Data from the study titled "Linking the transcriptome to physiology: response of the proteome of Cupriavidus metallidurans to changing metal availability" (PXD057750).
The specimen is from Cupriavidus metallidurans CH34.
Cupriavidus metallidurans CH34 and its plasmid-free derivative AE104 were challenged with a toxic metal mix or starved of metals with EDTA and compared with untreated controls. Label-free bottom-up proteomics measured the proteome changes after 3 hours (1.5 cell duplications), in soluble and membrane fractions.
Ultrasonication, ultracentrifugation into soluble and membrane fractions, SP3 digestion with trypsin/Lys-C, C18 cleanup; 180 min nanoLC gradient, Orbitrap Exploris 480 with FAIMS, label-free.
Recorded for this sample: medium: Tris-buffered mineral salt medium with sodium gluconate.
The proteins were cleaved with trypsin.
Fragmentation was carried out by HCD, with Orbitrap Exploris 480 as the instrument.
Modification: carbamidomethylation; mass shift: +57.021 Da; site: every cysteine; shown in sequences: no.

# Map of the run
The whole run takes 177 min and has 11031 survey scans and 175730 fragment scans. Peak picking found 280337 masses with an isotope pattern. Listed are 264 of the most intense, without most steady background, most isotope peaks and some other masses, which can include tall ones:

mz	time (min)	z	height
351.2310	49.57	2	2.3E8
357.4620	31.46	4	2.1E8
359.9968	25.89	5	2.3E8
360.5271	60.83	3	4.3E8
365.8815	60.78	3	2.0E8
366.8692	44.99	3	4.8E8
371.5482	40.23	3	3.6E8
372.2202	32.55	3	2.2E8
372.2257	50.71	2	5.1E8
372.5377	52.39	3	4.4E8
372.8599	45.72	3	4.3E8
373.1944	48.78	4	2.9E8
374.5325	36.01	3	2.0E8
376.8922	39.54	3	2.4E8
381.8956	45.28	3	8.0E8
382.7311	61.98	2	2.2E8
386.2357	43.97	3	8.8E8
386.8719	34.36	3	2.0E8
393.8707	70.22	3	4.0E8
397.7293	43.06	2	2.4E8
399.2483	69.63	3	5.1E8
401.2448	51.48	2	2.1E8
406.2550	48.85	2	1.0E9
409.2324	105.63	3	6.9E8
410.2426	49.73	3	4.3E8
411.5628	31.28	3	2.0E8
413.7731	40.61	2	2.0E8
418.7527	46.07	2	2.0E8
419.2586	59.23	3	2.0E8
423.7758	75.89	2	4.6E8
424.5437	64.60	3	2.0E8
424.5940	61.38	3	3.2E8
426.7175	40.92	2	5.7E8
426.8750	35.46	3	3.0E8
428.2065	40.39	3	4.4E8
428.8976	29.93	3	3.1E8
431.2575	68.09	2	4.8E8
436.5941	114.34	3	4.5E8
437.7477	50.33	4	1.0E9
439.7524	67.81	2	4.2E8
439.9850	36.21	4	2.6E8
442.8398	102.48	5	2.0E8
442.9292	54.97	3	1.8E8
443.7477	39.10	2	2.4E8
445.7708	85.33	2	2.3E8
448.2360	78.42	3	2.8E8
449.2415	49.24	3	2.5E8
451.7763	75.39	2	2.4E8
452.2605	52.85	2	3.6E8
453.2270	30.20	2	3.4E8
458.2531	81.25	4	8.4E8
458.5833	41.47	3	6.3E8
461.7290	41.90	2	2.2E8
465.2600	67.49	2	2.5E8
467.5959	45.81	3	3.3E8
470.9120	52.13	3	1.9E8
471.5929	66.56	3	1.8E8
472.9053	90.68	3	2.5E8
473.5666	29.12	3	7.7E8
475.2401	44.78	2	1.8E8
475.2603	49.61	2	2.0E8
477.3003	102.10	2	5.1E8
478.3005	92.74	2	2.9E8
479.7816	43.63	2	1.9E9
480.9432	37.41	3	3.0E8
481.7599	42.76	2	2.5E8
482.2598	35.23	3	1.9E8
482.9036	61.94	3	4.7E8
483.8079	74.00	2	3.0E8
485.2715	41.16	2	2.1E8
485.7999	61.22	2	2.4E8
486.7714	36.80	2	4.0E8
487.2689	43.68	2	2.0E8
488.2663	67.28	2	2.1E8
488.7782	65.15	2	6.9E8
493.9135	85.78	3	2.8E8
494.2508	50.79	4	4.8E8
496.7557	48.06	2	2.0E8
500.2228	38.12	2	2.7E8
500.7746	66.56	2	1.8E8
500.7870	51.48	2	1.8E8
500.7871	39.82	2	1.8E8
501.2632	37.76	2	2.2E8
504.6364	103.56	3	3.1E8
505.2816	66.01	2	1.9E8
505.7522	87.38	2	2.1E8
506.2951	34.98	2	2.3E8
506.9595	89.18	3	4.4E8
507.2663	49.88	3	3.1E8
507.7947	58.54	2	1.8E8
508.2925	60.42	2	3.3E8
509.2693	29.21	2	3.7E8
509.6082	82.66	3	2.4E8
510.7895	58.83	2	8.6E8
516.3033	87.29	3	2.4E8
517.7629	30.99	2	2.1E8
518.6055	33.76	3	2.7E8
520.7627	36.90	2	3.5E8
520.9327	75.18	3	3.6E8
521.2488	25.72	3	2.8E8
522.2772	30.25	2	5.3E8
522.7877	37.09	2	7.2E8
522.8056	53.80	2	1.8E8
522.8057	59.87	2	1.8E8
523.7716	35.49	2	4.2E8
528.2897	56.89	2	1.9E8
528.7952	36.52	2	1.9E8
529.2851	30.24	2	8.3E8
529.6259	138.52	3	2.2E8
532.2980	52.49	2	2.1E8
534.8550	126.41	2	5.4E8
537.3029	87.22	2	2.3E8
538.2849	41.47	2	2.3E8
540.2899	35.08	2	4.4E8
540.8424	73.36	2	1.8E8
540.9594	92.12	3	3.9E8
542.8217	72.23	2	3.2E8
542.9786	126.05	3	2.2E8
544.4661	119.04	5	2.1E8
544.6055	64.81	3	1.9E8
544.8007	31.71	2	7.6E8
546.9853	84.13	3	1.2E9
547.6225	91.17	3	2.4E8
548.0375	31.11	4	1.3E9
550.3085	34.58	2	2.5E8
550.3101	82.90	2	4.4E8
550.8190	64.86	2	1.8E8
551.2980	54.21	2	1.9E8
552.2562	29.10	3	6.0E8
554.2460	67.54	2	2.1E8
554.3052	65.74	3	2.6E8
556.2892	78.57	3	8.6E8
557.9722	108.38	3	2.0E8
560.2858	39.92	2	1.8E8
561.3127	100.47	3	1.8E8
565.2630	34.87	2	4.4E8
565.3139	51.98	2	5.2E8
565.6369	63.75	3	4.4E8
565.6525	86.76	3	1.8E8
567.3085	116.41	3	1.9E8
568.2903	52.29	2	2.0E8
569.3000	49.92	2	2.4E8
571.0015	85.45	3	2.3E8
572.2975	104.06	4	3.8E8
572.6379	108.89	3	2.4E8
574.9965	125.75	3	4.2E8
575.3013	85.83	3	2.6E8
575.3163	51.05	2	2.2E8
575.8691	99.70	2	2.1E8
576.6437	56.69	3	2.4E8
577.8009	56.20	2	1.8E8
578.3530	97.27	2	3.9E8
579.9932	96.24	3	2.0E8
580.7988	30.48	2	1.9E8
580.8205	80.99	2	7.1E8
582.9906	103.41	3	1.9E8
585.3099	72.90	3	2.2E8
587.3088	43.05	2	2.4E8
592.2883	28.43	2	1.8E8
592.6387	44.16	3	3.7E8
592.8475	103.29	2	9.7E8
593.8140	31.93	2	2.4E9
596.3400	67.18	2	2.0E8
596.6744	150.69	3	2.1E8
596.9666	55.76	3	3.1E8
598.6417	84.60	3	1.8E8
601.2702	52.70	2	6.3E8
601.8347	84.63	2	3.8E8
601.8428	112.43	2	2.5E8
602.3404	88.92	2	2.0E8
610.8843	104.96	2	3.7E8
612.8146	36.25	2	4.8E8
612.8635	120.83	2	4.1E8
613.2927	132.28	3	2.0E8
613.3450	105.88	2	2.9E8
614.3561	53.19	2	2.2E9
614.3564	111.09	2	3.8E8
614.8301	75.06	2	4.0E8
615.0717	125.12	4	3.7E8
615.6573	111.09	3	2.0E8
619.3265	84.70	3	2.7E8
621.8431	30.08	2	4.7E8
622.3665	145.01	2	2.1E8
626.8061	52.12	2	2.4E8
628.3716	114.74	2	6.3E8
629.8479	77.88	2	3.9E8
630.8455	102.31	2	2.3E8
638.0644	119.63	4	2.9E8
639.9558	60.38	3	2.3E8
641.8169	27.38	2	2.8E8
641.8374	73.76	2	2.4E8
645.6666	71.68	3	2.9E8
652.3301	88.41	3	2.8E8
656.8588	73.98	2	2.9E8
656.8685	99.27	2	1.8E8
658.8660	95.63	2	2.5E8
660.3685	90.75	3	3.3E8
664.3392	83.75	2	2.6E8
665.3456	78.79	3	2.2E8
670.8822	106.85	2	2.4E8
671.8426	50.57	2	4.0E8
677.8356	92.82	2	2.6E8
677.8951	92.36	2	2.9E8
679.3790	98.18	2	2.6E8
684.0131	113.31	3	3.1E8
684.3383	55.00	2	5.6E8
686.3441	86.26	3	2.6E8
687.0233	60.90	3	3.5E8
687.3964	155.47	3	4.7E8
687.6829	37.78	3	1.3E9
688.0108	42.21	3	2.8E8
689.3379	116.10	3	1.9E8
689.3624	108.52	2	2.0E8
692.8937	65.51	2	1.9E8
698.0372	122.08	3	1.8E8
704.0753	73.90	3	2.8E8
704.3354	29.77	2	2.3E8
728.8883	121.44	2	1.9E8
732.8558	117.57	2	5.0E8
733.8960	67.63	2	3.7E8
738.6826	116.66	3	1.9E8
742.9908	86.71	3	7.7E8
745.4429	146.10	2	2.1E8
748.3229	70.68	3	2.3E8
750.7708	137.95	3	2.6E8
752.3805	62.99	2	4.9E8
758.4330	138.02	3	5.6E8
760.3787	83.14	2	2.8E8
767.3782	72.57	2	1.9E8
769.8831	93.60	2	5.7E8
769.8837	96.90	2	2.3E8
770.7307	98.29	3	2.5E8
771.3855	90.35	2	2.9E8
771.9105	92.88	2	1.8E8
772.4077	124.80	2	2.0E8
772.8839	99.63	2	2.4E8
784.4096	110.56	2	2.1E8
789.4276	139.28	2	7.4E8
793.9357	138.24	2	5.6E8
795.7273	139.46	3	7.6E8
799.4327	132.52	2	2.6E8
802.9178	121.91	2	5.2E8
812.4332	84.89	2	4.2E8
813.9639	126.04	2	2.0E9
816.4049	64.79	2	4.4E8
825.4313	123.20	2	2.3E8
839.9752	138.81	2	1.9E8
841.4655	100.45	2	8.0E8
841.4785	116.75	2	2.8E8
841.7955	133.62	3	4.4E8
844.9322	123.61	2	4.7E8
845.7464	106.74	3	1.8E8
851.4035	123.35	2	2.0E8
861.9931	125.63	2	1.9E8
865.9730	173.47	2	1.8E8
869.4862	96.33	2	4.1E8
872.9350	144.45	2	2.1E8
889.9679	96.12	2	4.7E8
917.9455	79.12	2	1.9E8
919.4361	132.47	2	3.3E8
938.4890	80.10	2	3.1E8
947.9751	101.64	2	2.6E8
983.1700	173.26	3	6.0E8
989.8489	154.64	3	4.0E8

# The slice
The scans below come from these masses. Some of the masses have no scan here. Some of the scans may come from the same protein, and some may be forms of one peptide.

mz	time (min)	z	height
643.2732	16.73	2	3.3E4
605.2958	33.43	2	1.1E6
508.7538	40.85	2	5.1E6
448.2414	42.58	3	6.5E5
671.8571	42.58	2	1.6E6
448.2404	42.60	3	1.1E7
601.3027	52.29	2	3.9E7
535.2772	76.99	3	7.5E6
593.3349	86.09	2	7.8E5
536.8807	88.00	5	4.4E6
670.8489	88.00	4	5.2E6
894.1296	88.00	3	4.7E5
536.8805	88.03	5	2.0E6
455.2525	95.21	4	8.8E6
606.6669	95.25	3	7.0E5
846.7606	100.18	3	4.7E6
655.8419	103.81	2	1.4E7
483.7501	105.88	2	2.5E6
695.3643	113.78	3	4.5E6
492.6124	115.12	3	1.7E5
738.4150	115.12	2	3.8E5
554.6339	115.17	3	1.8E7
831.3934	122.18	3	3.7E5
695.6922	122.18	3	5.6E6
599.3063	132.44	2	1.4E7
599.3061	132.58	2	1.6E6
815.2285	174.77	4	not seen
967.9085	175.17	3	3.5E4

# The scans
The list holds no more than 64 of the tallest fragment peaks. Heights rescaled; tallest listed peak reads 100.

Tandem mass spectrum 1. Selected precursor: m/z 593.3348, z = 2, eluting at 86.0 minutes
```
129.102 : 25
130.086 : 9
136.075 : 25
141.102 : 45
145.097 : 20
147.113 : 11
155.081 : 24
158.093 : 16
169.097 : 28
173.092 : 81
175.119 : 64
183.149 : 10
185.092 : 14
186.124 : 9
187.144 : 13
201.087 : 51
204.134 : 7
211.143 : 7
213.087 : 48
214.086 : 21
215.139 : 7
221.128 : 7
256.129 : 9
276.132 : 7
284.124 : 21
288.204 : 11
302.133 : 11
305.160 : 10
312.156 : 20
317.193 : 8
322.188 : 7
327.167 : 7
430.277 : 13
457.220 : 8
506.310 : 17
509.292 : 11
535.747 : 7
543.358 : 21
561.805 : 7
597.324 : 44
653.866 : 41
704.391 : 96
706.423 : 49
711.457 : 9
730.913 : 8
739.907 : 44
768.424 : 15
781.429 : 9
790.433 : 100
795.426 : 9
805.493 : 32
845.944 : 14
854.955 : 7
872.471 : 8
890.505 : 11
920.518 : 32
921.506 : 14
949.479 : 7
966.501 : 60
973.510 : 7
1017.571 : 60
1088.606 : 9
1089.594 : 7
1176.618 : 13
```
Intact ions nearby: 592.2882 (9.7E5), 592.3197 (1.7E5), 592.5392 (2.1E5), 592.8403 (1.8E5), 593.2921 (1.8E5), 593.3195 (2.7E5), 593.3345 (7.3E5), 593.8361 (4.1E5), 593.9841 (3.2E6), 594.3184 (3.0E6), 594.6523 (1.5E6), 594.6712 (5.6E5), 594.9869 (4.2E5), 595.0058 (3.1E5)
Fragment ions: 175.119: y1 +R, 317.193: y3 +AA, 430.277: y4 +L, 543.358: y5 +L, 706.423: y6 +Y, 805.493: y7 +V, 920.518: y8 +D, 1017.571: y9 +P, 509.292: y9^2+, 1088.606: y10 +A, 169.097: b2 +PA, 158.093: y1-NH3, 141.102: a2, 284.124: int(APD), 312.156: int(PDV), 136.075: imm(Y)
Peptide call: PAPDVYLLAAR, almost certain, 99%

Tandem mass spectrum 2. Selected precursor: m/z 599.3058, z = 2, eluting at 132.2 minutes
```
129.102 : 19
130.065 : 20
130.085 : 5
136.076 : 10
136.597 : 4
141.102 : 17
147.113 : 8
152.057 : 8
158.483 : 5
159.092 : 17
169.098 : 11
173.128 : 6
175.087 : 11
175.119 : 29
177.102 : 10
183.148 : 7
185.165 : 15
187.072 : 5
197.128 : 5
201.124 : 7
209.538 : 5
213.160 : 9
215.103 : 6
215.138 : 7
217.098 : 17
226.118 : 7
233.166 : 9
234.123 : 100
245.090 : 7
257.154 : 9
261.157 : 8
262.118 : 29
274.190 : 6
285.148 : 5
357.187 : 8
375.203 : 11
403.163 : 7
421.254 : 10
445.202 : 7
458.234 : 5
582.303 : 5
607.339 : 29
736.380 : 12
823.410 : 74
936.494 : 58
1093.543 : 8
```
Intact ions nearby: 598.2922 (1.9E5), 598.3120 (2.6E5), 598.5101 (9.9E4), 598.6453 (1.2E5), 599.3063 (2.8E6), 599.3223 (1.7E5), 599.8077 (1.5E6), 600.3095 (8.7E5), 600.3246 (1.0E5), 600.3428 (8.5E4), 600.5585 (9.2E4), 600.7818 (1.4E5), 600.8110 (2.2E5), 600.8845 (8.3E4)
Fragment ions: 175.119: y1 +R, 274.190: y2 +V, 421.254: y3 +F, 607.339: y4 +W, 736.380: y5 +E, 823.410: y6 +S, 936.494: y7 +L, 262.118: b2 +NF, 375.203: b3 +L, 245.090: b2-NH3, 357.187: b3-H2O, 445.202: b4-NH3, 234.123: a2, 173.128: int(LS-CO), 201.124: int(LS), 403.163: int(SEW), 159.092: imm(W)
Peptide call: NFLSEWFVR, almost certain, 99%

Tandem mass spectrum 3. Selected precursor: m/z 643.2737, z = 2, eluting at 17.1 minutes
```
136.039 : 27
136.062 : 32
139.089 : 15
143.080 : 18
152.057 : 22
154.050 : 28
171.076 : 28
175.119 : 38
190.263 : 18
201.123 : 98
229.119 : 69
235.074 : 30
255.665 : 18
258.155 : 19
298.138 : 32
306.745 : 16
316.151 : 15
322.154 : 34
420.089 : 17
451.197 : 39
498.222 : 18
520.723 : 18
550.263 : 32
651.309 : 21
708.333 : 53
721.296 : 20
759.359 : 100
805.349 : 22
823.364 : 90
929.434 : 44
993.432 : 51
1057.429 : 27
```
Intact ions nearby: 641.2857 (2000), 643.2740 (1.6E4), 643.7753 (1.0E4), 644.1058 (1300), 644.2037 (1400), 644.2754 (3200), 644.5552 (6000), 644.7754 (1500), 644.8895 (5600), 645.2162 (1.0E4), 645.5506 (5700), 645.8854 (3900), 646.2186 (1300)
Fragment ions: none
Peptide call: no peptide assigned

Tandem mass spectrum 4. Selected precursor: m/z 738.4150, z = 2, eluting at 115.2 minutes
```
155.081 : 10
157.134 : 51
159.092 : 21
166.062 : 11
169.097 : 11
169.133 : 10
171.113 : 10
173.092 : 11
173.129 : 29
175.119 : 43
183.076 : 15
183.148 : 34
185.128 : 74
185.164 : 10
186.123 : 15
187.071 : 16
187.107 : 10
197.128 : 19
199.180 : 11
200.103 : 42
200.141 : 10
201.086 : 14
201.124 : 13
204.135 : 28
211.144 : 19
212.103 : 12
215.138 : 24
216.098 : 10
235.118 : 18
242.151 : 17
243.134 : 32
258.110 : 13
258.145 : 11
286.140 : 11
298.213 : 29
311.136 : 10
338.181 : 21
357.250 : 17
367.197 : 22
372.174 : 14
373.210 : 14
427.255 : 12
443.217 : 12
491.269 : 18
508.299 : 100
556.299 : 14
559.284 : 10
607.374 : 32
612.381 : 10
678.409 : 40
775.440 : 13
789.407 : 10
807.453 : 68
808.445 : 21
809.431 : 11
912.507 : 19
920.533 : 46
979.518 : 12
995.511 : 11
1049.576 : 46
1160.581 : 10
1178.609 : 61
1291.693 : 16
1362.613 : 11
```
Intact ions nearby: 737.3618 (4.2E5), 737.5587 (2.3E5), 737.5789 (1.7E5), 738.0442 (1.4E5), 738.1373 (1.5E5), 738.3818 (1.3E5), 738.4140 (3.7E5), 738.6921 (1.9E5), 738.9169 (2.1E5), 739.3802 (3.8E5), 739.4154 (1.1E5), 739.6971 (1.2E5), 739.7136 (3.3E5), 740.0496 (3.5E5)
Fragment ions: 175.119: y1 +R, 508.299: y4 +PHV, 607.374: y5 +V, 678.409: y6 +A, 807.453: y7 +E, 920.533: y8 +L, 1049.576: y9 +E, 1178.609: y10 +E, 1291.693: y11 +I, 185.128: b2 +AL, 298.213: b3 +I, 427.255: b4 +E, 556.299: b5 +E, 491.269: y4-NH3, 157.134: a2, 169.133: int(VP-CO), 171.113: int(AV), 173.092: int(EA-CO), 183.076: int(EA-H2O), 197.128: int(VP), 201.086: int(EA), 215.138: int(IE-CO), 235.118: int(PH), 243.134: int(IE), 372.174: int(IEE), 443.217: int(ELEA)
Peptide call: ALIEELEAVPHVR, almost certain, 99%

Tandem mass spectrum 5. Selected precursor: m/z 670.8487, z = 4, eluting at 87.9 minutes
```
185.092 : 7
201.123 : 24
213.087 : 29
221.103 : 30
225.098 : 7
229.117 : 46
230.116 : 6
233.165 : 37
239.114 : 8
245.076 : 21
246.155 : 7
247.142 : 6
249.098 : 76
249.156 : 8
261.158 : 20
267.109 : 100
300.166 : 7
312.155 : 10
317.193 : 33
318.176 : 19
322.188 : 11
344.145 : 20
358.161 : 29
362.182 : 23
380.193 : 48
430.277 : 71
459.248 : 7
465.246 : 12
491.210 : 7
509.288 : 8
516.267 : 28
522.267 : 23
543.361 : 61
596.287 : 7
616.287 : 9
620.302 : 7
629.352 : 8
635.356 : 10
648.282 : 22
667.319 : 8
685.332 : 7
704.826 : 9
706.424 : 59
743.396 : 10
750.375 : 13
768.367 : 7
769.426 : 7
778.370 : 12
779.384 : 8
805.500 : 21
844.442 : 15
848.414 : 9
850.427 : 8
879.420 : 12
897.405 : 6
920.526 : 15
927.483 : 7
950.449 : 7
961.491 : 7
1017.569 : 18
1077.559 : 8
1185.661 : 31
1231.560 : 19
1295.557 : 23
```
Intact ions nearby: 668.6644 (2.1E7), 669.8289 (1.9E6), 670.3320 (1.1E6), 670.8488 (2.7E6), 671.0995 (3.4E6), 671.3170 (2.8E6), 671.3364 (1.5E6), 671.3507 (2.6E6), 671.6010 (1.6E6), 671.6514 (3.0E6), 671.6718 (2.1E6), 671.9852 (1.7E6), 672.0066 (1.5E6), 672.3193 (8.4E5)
Relative to scan 1, the neutral mass is about 1494.71 Da heavier. Shared peaks include that scan's y3, y4, y5, y6, y7, y8, y9 and y9^2+.
Fragment ions: 246.155: y2 +AR, 317.193: y3 +A, 430.277: y4 +L, 543.361: y5 +L, 706.424: y6 +Y, 805.500: y7 +V, 920.526: y8 +D, 1017.569: y9 +P, 509.288: y9^2+, 1185.661: y11 +PA, 769.426: y14^2+ +HSK, 1077.559: y20^2+, 267.109: b2 +EH, 380.193: b3 +I, 685.332: b6 +FSA, 300.166: y3-NH3, 249.098: b2-H2O, 362.182: b3-H2O, 596.287: b5-H2O, 667.319: b6-H2O, 768.367: b7-H2O, 897.405: b8-H2O, 239.114: a2, 185.092: int(PD-CO), 213.087: int(PD), 225.098: int(HS), 233.165: int(IF-CO), 261.158: int(IF), 312.155: int(PDV)
Peptide call: EHIFSATEVEHSKPAPDVYLLAAR, almost certain, 99%
Probable second peptide in the scan: IDEVFIGSCM[+15.9949]TNIGHFR (3+, m/z 671.32): 229.117: b2, 322.188: y2, 358.161: b3, 459.248: y3, 516.267: y4, 629.352: y5, 743.396: y6, 844.442: y7, 1295.557: y11

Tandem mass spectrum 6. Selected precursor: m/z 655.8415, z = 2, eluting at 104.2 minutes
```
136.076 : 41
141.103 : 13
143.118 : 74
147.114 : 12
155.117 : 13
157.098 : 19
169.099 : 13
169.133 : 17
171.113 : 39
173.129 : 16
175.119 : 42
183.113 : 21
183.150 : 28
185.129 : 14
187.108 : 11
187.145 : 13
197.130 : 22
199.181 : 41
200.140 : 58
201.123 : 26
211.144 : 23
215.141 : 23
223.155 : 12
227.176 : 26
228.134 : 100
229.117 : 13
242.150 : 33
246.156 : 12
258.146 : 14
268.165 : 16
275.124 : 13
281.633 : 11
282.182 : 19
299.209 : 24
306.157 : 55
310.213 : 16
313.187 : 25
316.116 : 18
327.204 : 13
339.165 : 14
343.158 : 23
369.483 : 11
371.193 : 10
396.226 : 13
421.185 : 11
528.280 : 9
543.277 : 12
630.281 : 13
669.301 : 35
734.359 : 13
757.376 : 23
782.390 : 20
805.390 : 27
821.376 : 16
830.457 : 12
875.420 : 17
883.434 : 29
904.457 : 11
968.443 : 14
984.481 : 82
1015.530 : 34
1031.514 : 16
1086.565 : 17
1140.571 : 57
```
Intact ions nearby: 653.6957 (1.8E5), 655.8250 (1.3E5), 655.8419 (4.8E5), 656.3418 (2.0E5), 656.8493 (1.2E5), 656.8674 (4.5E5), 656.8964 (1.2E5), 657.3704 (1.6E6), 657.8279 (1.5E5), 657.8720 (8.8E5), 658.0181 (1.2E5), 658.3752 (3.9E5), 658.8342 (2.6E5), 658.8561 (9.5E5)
Fragment ions: 175.119: y1 +R, 306.157: y2 +M, 421.185: y3 +D, 669.301: y5 +FT, 782.390: y6 +I, 883.434: y7 +T, 984.481: y8 +T, 1140.571: y10 +GV, 171.113: b2 +AV, 228.134: b3 +G, 327.204: b4 +V, 143.118: a2, 200.140: a3, 299.209: a4, 157.098: int(VG), 173.129: int(VT-CO), 183.113: int(VT-H2O), 187.145: int(TI-CO), 197.130: int(TI-H2O), 201.123: int(VT), 215.141: int(TI), 258.146: int(GVT)
Peptide call: AVGVTTIFTDMR, almost certain, 99%

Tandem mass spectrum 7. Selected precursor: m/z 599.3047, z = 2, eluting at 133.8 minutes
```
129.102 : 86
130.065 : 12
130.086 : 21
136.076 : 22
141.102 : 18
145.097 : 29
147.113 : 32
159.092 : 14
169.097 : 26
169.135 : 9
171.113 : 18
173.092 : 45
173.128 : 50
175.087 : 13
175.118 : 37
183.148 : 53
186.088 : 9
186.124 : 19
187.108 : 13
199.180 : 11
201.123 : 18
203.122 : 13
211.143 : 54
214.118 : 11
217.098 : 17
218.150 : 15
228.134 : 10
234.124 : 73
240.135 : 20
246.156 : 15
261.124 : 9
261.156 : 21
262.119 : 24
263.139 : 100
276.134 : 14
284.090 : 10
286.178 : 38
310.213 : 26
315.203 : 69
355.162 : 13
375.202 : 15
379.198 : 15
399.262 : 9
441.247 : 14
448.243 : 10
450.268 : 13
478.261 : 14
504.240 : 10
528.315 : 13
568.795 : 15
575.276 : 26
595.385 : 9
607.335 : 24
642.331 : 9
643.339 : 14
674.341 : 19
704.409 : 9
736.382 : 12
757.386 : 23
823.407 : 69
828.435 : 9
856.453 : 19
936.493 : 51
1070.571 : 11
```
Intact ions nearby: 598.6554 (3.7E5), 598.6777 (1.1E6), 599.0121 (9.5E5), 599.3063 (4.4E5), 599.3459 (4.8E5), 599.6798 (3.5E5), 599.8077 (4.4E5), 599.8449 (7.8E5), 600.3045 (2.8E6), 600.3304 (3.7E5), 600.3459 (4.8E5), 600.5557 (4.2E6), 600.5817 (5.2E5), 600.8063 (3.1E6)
The same precursor as scan 2, but 2 min later. The peaks in common include scan 2's b2, b3, y1, y4, y5, y6 and y7.
Fragment ions: 175.118: y1 +R, 607.335: y4 +WFV, 736.382: y5 +E, 823.407: y6 +S, 936.493: y7 +L, 262.119: b2 +NF, 375.202: b3 +L, 234.124: a2, 159.092: imm(W)
Peptide call: NFLSEWFVR, almost certain, 99%

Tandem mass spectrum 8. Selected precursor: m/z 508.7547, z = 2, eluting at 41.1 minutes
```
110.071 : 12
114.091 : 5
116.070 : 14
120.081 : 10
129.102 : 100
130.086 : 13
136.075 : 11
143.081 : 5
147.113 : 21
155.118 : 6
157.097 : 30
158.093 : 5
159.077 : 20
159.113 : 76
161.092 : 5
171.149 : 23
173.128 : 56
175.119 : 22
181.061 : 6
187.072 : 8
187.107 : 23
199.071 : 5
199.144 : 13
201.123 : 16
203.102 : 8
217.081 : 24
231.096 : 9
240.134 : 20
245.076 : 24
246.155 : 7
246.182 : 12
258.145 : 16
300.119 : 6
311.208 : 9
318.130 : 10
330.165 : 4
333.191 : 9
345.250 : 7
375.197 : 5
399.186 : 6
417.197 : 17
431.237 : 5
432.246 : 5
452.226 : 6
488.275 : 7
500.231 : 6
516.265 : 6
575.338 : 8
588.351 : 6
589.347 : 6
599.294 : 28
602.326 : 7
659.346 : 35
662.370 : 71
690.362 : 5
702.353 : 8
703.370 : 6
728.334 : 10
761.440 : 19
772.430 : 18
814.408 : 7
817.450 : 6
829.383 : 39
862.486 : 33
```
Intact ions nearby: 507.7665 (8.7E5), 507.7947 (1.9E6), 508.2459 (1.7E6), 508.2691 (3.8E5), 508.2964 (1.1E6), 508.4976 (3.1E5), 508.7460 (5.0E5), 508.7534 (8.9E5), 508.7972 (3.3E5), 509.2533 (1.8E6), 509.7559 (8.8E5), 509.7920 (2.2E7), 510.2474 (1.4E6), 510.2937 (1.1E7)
Fragment ions: 175.119: y1 +R, 246.155: y2 +A, 375.197: y3 +E, 602.326: y5 +NI, 659.346: y6 +G, 772.430: y7 +L, 245.076: b2 +DE, 158.093: y1-NH3, 217.081: a2, 330.165: a3
Peptide call: DELGNIEAR, almost certain, 99%

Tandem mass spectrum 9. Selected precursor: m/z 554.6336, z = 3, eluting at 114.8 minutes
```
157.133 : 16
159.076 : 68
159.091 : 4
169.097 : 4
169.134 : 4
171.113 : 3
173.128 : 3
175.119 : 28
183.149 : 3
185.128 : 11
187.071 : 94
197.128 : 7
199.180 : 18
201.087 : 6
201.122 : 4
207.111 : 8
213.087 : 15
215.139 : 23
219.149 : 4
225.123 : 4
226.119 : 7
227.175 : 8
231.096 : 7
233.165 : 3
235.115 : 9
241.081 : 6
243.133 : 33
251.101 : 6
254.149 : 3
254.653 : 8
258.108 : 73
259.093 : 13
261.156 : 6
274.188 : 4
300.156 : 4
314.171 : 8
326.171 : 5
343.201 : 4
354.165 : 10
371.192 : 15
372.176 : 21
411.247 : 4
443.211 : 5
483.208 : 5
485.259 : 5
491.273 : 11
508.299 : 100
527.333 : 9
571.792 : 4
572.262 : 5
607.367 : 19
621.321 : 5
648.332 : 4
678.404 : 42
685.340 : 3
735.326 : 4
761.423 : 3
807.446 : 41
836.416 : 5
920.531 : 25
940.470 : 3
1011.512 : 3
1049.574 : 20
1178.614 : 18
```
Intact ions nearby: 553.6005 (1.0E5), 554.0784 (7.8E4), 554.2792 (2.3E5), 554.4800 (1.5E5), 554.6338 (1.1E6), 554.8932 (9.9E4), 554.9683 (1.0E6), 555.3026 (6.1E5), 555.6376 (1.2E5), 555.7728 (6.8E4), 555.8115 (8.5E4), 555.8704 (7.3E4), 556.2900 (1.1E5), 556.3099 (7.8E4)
Against scan 4, this peptide measures about 186.06 Da heavier. Recurring here: that scan's y1, y4, y5, y6, y7, y8, y9 and y10. Shifted by that mass: that scan's b2 to 371.192 (b4 here).
Fragment ions: 175.119: y1 +R, 274.188: y2 +V, 411.247: y3 +H, 508.299: y4 +P, 254.653: y4^2+, 607.367: y5 +V, 678.404: y6 +A, 807.446: y7 +E, 920.531: y8 +L, 1049.574: y9 +E, 1178.614: y10 +E, 187.071: b2 +DA, 258.108: b3 +A, 371.192: b4 +L, 491.273: y4-NH3, 159.076: a2, 157.133: int(AL-CO), 169.134: int(VP-CO), 171.113: int(AV), 185.128: int(AL), 197.128: int(VP), 199.180: int(LI-CO), 201.087: int(EA), 215.139: int(IE-CO), 225.123: int(IE-H2O), 227.175: int(LI), 231.096: int(EE-CO), 241.081: int(EE-H2O), 243.133: int(IE), 259.093: int(EE), 300.156: int(EAV), 314.171: int(LEA), 354.165: int(IEE-H2O), 372.176: int(IEE), 443.211: int(ELEA), 485.259: int(LIEE)
Peptide call: DAALIEELEAVPHVR, almost certain, 99%

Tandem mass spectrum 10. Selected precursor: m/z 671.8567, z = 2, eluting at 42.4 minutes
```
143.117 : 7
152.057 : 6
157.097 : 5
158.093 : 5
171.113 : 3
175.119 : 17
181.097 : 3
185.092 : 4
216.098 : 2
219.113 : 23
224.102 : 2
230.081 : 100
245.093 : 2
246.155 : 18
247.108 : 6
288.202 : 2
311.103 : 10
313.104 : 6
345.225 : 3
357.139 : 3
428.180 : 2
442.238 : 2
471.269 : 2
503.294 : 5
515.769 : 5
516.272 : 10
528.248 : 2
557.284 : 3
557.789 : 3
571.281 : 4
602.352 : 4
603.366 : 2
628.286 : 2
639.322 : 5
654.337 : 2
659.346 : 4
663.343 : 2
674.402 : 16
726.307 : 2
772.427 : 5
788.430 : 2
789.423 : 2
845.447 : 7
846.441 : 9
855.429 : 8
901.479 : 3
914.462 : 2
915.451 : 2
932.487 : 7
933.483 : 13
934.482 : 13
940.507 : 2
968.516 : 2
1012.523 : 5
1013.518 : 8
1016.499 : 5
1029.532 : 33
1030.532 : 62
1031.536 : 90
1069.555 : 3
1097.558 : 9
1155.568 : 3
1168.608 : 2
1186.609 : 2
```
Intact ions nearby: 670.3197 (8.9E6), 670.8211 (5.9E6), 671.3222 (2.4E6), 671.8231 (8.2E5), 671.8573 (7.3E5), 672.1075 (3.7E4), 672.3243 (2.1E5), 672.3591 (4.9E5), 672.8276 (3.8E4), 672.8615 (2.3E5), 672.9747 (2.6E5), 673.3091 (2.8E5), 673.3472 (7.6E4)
Compared with scan 8, the neutral mass is about 326.20 Da heavier. Recurring here: that scan's y1, y2, y6 and y7. Moved by the same mass: that scan's b2 to 571.281 (b5 here).
Fragment ions: 175.119: y1 +R, 246.155: y2 +A, 659.346: y6, 772.427: y7 +L, 901.479: y8 +E, 1016.499: y9 +D, 171.113: b2 +AV, 442.238: b4 +RD, 571.281: b5 +E, 855.429: b8 +LGN, 968.516: b9 +I, 1097.558: b10 +E, 158.093: y1-NH3, 1155.568: y10-NH3, 143.117: a2, 1069.555: a10, 663.343: parent-NH3^2+
Peptide call: AVRDELGNIEAR, almost certain, 99%

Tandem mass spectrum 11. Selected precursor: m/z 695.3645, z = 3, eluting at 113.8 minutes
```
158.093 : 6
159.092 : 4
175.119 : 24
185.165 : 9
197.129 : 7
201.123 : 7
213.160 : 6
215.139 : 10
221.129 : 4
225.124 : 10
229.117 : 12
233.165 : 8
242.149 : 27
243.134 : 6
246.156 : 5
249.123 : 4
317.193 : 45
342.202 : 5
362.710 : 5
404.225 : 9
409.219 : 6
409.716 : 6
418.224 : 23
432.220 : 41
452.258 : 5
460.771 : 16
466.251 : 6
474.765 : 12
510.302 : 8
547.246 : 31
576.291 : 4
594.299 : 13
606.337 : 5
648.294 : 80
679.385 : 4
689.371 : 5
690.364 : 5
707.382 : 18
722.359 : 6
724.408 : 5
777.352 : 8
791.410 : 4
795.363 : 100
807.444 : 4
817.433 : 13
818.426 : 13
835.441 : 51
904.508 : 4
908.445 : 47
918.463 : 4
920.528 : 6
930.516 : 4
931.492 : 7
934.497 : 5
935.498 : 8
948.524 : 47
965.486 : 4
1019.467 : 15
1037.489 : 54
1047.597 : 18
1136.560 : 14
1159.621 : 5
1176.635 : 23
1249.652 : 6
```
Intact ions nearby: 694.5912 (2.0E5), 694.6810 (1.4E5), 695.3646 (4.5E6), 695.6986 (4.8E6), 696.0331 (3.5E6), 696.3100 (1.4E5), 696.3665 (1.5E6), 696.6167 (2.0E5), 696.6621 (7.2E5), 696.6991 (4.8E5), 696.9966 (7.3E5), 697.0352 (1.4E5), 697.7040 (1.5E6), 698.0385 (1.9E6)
Fragment ions: 175.119: y1 +R, 246.156: y2 +A, 317.193: y3 +A, 432.220: y4 +D, 547.246: y5 +D, 648.294: y6 +T, 795.363: y7 +F, 908.445: y8 +L, 1037.489: y9 +E, 1136.560: y10 +V, 1249.652: y11 +L, 242.149: b2 +LQ, 606.337: b5 +LNH, 707.382: b6 +T, 835.441: b7 +Q, 418.224: b7^2+, 948.524: b8 +L, 474.765: b8^2+, 1047.597: b9 +V, 1176.635: b10 +E, 158.093: y1-NH3, 777.352: y7-H2O, 225.124: b2-NH3, 817.433: b7-H2O, 409.219: b7-H2O^2+, 930.516: b8-H2O, 931.492: b8-NH3, 466.251: b8-NH3^2+, 679.385: a6, 807.444: a7, 920.528: a8, 185.165: int(LV-CO), 201.123: int(VE-CO), 213.160: int(LV), 215.139: int(EL-CO), 221.129: int(FT-CO), 229.117: int(VE), 243.134: int(EL), 249.123: int(FT), 342.202: int(LVE)
Peptide call: LQLNHTQLVELFTDDAAR, almost certain, 99%

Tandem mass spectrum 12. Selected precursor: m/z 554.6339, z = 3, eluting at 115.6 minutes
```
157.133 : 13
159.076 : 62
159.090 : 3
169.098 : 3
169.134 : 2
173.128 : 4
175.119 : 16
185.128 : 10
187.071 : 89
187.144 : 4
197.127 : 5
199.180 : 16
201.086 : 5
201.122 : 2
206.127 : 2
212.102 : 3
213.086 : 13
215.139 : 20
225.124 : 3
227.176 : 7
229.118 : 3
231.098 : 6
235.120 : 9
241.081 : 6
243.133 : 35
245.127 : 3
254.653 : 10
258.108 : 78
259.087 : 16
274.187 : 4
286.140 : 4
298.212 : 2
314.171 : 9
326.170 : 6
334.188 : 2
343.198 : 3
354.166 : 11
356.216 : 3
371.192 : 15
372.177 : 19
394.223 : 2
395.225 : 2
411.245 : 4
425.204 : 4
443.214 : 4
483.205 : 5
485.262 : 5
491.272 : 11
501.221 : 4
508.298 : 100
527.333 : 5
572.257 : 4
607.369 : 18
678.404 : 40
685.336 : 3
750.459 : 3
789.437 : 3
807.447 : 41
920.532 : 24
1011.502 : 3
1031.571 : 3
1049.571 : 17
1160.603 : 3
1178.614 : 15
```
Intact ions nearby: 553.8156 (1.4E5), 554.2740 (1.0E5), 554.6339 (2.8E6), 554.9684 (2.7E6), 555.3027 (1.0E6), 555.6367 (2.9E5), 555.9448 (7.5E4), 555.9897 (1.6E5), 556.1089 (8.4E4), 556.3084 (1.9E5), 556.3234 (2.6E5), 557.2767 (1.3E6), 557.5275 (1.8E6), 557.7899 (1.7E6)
Same precursor as scan 9. Recurring here: scan 9's y4, y4^2+, y5, y6, y7, y8, y9 and y10.
Fragment ions: 175.119: y1 +R, 274.187: y2 +V, 411.245: y3 +H, 206.127: y3^2+, 508.298: y4 +P, 254.653: y4^2+, 607.369: y5 +V, 678.404: y6 +A, 807.447: y7 +E, 920.532: y8 +L, 1049.571: y9 +E, 1178.614: y10 +E, 187.071: b2 +DA, 258.108: b3 +A, 371.192: b4 +L, 394.223: y3-NH3, 491.272: y4-NH3, 789.437: y7-H2O, 395.225: y7-H2O^2+, 1031.571: y9-H2O, 1160.603: y10-H2O, 159.076: a2, 343.198: a4, 157.133: int(AL-CO), 169.134: int(VP-CO), 185.128: int(AL), 197.127: int(VP), 199.180: int(LI-CO), 201.086: int(EA), 215.139: int(IE-CO), 225.124: int(IE-H2O), 227.176: int(LI), 235.120: int(PH), 243.133: int(IE), 298.212: int(ALI), 314.171: int(LEA), 334.188: int(VPH), 354.166: int(IEE-H2O), 356.216: int(LIE), 372.177: int(IEE), 443.214: int(ELEA), 485.262: int(LIEE), 501.221: int(EELE)
Peptide call: DAALIEELEAVPHVR, almost certain, 99%

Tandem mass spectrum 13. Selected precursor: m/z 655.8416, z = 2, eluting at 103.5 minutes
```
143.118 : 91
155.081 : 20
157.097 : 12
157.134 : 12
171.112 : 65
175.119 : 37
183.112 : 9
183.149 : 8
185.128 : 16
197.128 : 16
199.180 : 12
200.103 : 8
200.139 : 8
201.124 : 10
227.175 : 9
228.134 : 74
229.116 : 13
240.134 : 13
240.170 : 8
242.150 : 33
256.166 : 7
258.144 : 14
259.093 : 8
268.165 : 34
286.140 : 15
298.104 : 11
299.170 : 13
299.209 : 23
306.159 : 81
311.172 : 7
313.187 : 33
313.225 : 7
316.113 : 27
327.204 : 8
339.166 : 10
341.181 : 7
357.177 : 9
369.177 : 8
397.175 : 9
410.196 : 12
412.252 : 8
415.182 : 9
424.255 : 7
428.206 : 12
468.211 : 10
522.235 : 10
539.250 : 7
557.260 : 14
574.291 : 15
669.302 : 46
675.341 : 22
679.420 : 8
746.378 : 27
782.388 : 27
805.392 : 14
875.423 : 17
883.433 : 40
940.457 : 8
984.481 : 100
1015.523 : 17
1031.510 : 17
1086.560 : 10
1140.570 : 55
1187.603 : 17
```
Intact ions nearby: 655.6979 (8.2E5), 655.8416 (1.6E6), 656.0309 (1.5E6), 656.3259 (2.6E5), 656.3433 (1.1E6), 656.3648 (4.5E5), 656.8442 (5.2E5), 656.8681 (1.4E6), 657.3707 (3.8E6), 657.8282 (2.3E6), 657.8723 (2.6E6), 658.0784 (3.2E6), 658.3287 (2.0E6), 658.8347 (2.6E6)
Same precursor as scan 6. The peaks in common include scan 6's b4, y1, y2, y5, y6, y7, y8 and y10.
Fragment ions: 175.119: y1 +R, 306.159: y2 +M, 522.235: y4 +TD, 669.302: y5 +F, 782.388: y6 +I, 883.433: y7 +T, 984.481: y8 +T, 1140.570: y10 +GV, 171.112: b2 +AV, 228.134: b3 +G, 327.204: b4 +V, 143.118: a2, 200.139: a3, 299.209: a4, 157.097: int(VG), 183.112: int(VT-H2O), 201.124: int(VT), 240.134: int(GVT-H2O), 256.166: int(VGV), 258.144: int(GVT)
Peptide call: AVGVTTIFTDMR, almost certain, 99%

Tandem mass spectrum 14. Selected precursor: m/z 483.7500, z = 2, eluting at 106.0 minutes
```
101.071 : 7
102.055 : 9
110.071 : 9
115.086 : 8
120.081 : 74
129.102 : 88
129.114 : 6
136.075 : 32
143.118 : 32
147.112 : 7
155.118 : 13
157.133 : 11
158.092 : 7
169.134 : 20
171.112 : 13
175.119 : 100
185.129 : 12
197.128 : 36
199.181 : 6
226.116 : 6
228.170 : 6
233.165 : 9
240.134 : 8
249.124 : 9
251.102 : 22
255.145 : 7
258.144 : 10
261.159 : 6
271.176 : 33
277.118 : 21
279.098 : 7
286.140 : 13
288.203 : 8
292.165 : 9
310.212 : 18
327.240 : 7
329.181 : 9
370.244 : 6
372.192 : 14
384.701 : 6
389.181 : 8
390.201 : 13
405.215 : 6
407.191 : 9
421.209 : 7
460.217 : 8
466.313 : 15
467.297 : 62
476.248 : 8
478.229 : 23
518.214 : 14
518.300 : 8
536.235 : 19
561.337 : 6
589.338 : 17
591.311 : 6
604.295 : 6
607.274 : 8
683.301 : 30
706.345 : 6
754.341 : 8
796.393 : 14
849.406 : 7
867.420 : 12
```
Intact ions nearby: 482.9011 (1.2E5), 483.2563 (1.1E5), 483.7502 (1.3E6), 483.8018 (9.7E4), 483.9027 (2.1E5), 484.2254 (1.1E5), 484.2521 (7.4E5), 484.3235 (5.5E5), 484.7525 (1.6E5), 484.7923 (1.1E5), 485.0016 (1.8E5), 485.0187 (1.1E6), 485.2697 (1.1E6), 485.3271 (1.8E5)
Fragment ions: none
Peptide call: no confident match

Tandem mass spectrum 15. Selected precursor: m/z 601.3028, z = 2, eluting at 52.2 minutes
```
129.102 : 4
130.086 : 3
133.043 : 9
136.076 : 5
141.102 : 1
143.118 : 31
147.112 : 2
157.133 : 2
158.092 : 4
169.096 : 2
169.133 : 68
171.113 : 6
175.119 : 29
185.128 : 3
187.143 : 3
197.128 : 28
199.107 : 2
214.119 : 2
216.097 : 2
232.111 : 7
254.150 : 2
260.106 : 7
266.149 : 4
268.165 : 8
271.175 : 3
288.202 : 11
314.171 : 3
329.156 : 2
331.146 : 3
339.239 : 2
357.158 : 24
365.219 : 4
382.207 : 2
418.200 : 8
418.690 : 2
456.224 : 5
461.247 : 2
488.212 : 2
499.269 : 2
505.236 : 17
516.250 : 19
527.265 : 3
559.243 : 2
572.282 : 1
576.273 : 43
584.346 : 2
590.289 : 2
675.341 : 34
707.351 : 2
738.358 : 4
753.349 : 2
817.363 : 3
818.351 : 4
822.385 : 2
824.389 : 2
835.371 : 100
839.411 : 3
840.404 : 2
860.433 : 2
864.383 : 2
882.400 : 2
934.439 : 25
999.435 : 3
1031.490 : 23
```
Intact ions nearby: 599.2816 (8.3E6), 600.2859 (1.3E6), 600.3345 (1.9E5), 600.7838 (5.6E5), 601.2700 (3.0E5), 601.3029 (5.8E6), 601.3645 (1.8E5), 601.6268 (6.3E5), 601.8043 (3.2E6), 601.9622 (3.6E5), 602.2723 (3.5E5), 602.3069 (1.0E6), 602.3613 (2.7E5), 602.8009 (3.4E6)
Fragment ions: 175.119: y1 +R, 418.200: y4 +GAD, 505.236: y5 +S, 576.273: y6 +A, 675.341: y7 +V, 835.371: y8 +C, 934.439: y9 +V, 1031.490: y10 +P, 516.250: y10^2+, 171.113: b2 +GL, 268.165: b3 +P, 527.265: b5 +VC, 158.092: y1-NH3, 488.212: y5-NH3, 559.243: y6-NH3, 817.363: y8-H2O, 818.351: y8-NH3, 143.118: a2, 499.269: a5, 169.133: int(PV-CO), 197.128: int(PV), 216.097: int(ASG), 232.111: int(VC-CO), 260.106: int(VC), 331.146: int(CVA), 357.158: int(PVC), 456.224: int(PVCV), 133.043: imm(C(cam))
Peptide call: GLPVCVASGADR, almost certain, 99%

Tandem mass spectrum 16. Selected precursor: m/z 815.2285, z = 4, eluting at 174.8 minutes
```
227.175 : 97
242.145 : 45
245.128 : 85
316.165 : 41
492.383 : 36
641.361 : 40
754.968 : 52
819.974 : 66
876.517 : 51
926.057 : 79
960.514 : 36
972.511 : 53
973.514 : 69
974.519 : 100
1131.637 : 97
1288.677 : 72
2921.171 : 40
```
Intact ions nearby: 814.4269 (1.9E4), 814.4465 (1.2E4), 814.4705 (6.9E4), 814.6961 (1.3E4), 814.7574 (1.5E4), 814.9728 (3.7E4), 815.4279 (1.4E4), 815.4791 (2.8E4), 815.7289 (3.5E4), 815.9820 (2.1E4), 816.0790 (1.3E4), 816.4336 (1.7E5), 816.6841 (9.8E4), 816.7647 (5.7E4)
Fragment ions: 1131.637: y11, 819.974: b14^2+, 876.517: b15^2+ +I, 926.057: b16^2+ +V
Peptide call: EARRPLIFGQLIIMIVYLPIFALTGVEGK, about even, 60%

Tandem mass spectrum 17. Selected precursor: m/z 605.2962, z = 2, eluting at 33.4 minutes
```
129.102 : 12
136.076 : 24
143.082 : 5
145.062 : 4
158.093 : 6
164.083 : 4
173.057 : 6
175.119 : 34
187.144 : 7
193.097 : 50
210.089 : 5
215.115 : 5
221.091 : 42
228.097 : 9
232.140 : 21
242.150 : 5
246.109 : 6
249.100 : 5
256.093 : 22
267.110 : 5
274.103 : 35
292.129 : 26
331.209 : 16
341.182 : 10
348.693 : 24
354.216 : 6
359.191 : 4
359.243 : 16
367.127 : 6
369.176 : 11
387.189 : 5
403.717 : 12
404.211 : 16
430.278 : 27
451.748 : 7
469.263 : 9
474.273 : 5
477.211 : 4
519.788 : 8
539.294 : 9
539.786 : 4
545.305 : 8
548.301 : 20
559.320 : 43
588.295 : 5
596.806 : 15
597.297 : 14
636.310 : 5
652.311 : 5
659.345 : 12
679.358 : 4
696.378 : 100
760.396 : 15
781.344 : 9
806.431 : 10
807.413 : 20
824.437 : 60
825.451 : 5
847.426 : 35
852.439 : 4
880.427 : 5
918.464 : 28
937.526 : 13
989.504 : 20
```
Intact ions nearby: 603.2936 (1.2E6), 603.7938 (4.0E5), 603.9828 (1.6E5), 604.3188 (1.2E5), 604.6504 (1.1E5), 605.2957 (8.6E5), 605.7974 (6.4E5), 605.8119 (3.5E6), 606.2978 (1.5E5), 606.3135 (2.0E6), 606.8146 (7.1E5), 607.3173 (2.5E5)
Fragment ions: 175.119: y1 +R, 359.243: y3 +AL, 474.273: y4 +D, 545.305: y5 +A, 659.345: y6 +N, 760.396: y7 +T, 847.426: y8 +S, 918.464: y9 +A, 989.504: y10 +A, 221.091: b2 +GY, 292.129: b3 +A, 158.093: y1-NH3, 193.097: a2, 136.076: imm(Y)
Peptide call: GYAASTNADALR, almost certain, 99%

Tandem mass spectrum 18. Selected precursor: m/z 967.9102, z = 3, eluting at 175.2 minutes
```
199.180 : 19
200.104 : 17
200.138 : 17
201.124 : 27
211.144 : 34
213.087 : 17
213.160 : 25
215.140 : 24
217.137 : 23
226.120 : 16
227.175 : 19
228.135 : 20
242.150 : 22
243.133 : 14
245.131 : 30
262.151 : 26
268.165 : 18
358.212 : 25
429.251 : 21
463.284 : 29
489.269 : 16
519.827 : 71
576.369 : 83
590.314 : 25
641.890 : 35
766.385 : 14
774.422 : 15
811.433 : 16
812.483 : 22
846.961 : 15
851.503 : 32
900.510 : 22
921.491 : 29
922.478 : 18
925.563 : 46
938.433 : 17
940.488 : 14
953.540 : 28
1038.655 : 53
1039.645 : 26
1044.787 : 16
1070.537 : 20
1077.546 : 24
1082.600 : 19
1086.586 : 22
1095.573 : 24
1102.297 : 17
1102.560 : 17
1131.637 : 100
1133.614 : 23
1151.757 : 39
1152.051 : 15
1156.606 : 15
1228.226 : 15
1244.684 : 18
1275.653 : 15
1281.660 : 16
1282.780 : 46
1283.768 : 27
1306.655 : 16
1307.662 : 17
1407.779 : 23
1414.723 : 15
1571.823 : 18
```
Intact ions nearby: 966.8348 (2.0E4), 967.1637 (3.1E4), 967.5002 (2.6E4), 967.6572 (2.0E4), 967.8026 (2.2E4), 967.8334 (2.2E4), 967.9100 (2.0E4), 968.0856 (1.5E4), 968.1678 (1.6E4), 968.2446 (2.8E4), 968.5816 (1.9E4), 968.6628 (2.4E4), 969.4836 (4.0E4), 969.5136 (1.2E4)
Fragment ions: 489.269: y5, 590.314: y6 +T, 774.422: y8 +AL, 921.491: y9 +F, 1131.637: y11 +PI, 1407.779: y13 +YL, 812.483: b7, 925.563: b8 +L, 463.284: b8^2+, 1038.655: b9 +I, 519.827: b9^2+, 576.369: b10^2+ +I, 1282.780: b11 +M, 641.890: b11^2+, 358.212: int(PIF), 429.251: int(PIFA)
Peptide call: RPLIFGQLIIMIVYLPIFALTGVEGK, highly likely, 90%

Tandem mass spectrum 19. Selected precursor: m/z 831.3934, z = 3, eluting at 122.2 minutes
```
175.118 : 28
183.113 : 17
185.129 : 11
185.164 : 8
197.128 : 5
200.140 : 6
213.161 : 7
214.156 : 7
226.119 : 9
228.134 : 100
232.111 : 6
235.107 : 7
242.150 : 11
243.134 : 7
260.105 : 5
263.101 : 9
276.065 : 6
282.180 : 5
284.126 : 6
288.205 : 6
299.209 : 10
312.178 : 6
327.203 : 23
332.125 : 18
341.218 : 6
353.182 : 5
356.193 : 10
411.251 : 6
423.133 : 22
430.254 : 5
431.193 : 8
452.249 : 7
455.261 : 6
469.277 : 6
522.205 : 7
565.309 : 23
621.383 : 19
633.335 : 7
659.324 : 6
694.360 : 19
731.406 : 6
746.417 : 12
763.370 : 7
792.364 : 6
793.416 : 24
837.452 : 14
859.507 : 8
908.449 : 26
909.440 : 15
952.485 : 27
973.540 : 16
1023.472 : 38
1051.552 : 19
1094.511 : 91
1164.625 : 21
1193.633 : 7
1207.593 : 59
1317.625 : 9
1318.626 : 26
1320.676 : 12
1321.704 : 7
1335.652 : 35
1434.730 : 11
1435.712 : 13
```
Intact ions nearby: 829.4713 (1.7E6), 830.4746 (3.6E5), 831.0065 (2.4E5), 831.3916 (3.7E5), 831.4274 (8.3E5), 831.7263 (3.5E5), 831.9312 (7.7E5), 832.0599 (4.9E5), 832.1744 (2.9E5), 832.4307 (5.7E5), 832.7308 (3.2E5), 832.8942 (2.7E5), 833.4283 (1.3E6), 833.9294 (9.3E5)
Fragment ions: 175.118: y1 +R, 312.178: y2 +H, 411.251: y3 +V, 621.383: y5 +PI, 837.452: y7 +SE, 952.485: y8 +D, 1051.552: y9 +V, 1164.625: y10 +L, 263.101: b2 +FD, 423.133: b3 +C, 522.205: b4 +V, 235.107: a2
Peptide call: FDCVIFDCDGVLVDSEPIVHR, almost certain, 99%

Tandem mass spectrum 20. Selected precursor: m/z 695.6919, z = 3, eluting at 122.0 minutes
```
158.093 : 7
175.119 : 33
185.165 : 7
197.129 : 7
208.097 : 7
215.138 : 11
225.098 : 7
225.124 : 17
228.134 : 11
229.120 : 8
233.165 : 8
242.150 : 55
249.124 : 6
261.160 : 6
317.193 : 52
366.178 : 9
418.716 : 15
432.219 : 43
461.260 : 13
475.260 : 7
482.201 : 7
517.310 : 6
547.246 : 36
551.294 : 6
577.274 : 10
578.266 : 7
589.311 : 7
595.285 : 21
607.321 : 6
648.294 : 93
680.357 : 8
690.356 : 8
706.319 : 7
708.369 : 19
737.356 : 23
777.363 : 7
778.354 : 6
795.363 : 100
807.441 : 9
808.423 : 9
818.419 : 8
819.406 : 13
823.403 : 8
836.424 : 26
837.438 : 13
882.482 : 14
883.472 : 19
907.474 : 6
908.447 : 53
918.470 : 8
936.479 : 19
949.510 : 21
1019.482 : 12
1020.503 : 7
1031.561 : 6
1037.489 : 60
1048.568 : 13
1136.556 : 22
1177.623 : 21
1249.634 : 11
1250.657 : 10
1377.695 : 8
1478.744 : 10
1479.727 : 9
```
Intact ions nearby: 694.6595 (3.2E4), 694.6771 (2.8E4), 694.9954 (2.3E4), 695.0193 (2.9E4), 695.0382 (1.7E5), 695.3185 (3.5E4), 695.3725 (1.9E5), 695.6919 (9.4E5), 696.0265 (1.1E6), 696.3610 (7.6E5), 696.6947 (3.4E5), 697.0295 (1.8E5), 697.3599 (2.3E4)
Relative to scan 11, this peptide measures about 0.98 Da heavier. Shared peaks include scan 11's y4, y5, y6, y7, y8, y9, y10 and y11. Moved by the same mass, divided by the ion's charge: that scan's b5 to 607.321, b6 to 708.369, b7 to 836.424, b7^2+ to 418.716, b8 to 949.510.
Fragment ions: 175.119: y1 +R, 317.193: y3 +AA, 432.219: y4 +D, 547.246: y5 +D, 648.294: y6 +T, 795.363: y7 +F, 908.447: y8 +L, 1037.489: y9 +E, 1136.556: y10 +V, 1249.634: y11 +L, 1377.695: y12 +Q, 1478.744: y13 +T, 242.150: b2 +LQ, 607.321: b5 +LN[+0.9840]H, 708.369: b6 +T, 836.424: b7 +Q, 418.716: b7^2+, 949.510: b8 +L, 475.260: b8^2+, 1048.568: b9 +V, 1177.623: b10 +E, 589.311: b10^2+, 158.093: y1-NH3, 208.097: y4-NH3^2+, 1019.482: y9-H2O, 225.124: b2-NH3, 690.356: b6-H2O, 818.419: b7-H2O, 819.406: b7-NH3, 1031.561: b9-NH3, 229.120: int(LN[+0.9840]), 233.165: int(LF-CO), 249.124: int(FT), 261.160: int(LF), 366.178: int(LN[+0.9840]H), 482.201: int(N[+0.9840]HTQ)
Peptide call: LQLN[+0.9840]HTQLVELFTDDAAR, highly likely, 95%

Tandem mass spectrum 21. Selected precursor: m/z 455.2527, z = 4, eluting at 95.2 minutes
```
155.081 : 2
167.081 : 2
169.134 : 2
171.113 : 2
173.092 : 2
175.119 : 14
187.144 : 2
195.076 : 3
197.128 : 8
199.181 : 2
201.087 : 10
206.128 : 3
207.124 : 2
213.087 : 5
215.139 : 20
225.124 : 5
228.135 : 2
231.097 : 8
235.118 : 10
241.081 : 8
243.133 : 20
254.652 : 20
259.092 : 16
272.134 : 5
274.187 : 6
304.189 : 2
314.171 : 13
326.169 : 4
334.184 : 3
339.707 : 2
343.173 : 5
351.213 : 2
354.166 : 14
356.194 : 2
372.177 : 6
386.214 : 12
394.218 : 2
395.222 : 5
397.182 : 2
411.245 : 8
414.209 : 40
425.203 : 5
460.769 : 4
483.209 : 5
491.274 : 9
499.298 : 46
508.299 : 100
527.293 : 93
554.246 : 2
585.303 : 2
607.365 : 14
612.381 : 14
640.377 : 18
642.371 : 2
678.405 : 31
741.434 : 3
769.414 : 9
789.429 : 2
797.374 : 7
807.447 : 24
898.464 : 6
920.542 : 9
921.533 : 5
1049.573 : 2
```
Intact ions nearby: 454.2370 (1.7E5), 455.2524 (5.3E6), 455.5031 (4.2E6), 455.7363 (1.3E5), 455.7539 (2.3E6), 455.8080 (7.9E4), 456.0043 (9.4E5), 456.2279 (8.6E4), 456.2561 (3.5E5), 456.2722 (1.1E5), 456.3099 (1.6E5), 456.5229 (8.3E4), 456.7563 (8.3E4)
Relative to scan 12, this peptide measures about 156.10 Da heavier. Recurring here: scan 12's y3, y3^2+, y4, y4^2+, y5, y6, y7 and y9. Shifted by that mass: scan 12's b2 to 343.173 (b3 here), b3 to 414.209 (b4 here), b4 to 527.293 (b5 here).
Fragment ions: 175.119: y1 +R, 274.187: y2 +V, 411.245: y3 +H, 206.128: y3^2+, 508.299: y4 +P, 254.652: y4^2+, 607.365: y5 +V, 304.189: y5^2+, 678.405: y6 +A, 339.707: y6^2+, 807.447: y7 +E, 460.769: y8^2+ +L, 1049.573: y9 +E, 272.134: b2 +RD, 343.173: b3 +A, 414.209: b4 +A, 527.293: b5 +L, 640.377: b6 +I, 769.414: b7 +E, 898.464: b8 +E, 394.218: y3-NH3, 491.274: y4-NH3, 789.429: y7-H2O, 395.222: y7-H2O^2+, 397.182: b4-NH3, 386.214: a4, 499.298: a5, 612.381: a6, 169.134: int(VP-CO), 171.113: int(AV), 173.092: int(EA-CO), 197.128: int(VP), 201.087: int(EA), 207.124: int(PH-CO), 215.139: int(IE-CO), 225.124: int(IE-H2O), 231.097: int(EE-CO), 235.118: int(PH), 241.081: int(EE-H2O), 243.133: int(IE), 259.092: int(EE), 314.171: int(LEA), 334.184: int(VPH), 354.166: int(IEE-H2O), 372.177: int(IEE)
Peptide call: RDAALIEELEAVPHVR, almost certain, 99%

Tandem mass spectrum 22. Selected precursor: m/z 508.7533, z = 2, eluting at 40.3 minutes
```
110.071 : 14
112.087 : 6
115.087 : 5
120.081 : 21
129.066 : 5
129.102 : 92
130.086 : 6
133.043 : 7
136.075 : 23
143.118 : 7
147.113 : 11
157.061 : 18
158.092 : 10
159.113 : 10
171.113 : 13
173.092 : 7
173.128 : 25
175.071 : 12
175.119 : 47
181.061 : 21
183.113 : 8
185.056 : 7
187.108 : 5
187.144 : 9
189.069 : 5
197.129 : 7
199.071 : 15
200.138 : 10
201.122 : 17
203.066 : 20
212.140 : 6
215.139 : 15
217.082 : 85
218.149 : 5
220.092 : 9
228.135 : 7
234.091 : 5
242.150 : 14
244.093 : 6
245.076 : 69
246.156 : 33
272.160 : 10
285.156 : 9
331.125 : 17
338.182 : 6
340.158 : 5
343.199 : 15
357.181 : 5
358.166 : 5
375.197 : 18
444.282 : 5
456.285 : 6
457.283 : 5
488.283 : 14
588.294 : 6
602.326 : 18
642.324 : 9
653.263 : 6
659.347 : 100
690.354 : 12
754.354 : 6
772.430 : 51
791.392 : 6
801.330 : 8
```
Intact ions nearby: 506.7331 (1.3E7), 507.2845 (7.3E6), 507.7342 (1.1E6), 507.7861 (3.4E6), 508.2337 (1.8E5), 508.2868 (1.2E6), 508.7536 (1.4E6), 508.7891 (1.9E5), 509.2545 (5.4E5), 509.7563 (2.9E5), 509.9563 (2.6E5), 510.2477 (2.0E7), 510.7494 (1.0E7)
Same precursor as scan 8. Recurring here: that scan's b2, y1, y2, y3, y5, y6 and y7.
Fragment ions: 175.119: y1 +R, 246.156: y2 +A, 375.197: y3 +E, 488.283: y4 +I, 602.326: y5 +N, 659.347: y6 +G, 772.430: y7 +L, 245.076: b2 +DE, 158.092: y1-NH3, 642.324: y6-NH3, 217.082: a2, 143.118: int(LG-CO), 171.113: int(LG), 200.138: int(NI-CO), 228.135: int(NI), 285.156: int(LGN), 112.087: imm(R-NH3)
Peptide call: DELGNIEAR, almost certain, 99%

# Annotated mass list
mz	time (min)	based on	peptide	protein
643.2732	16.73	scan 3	unlabelled	-
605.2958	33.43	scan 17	GYAASTNADALR	HAD-superfamily hydrolase, subfamily IA (Q1LS80)
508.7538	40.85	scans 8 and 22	DELGNIEAR	HAD-superfamily hydrolase, subfamily IA (Q1LS80)
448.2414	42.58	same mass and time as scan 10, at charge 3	AVRDELGNIEAR	HAD-superfamily hydrolase, subfamily IA (Q1LS80)
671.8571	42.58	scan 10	AVRDELGNIEAR	HAD-superfamily hydrolase, subfamily IA (Q1LS80)
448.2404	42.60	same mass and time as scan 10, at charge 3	AVRDELGNIEAR	HAD-superfamily hydrolase, subfamily IA (Q1LS80)
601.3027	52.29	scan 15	GLPVCVASGADR	HAD-superfamily hydrolase, subfamily IA (Q1LS80)
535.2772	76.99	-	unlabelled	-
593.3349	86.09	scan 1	PAPDVYLLAAR	HAD-superfamily hydrolase, subfamily IA (Q1LS80)
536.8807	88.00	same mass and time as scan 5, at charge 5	EHIFSATEVEHSKPAPDVYLLAAR	HAD-superfamily hydrolase, subfamily IA (Q1LS80)
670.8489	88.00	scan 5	EHIFSATEVEHSKPAPDVYLLAAR	HAD-superfamily hydrolase, subfamily IA (Q1LS80)
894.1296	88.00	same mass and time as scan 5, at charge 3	EHIFSATEVEHSKPAPDVYLLAAR	HAD-superfamily hydrolase, subfamily IA (Q1LS80)
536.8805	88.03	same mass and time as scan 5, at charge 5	EHIFSATEVEHSKPAPDVYLLAAR	HAD-superfamily hydrolase, subfamily IA (Q1LS80)
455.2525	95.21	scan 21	RDAALIEELEAVPHVR	HAD-superfamily hydrolase, subfamily IA (Q1LS80)
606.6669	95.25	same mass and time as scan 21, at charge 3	RDAALIEELEAVPHVR	HAD-superfamily hydrolase, subfamily IA (Q1LS80)
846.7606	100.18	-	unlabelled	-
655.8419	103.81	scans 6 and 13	AVGVTTIFTDMR	HAD-superfamily hydrolase, subfamily IA (Q1LS80)
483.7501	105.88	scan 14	unlabelled	-
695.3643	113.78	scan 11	LQLNHTQLVELFTDDAAR	HAD-superfamily hydrolase, subfamily IA (Q1LS80)
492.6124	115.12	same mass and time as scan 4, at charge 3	ALIEELEAVPHVR	HAD-superfamily hydrolase, subfamily IA (Q1LS80)
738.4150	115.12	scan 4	ALIEELEAVPHVR	HAD-superfamily hydrolase, subfamily IA (Q1LS80)
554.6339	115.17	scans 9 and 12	DAALIEELEAVPHVR	HAD-superfamily hydrolase, subfamily IA (Q1LS80)
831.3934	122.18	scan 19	FDCVIFDCDGVLVDSEPIVHR	HAD-superfamily hydrolase, subfamily IA (Q1LS80)
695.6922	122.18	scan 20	LQLN[+0.9840]HTQLVELFTDDAAR	HAD-superfamily hydrolase, subfamily IA (Q1LS80)
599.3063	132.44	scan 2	NFLSEWFVR	HAD-superfamily hydrolase, subfamily IA (Q1LS80)
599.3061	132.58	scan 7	NFLSEWFVR	HAD-superfamily hydrolase, subfamily IA (Q1LS80)
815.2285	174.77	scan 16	EARRPLIFGQLIIMIVYLPIFALTGVEGK (uncertain)	czcA, if the peptide is right
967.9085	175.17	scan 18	RPLIFGQLIIMIVYLPIFALTGVEGK	czcA

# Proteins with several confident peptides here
- Scans 1, 2, 4, 5, 6, 7, 8, 9, 10, 11, 12, 13, 15, 17, 19, 20, 21 and 22: 13 peptides of HAD-superfamily hydrolase, subfamily IA (Rmet_0110, Q1LS80). These scans cover residues 10-30, 56-67, 75-99, 109-120, 125-166 and 197-220 of its 227 residues.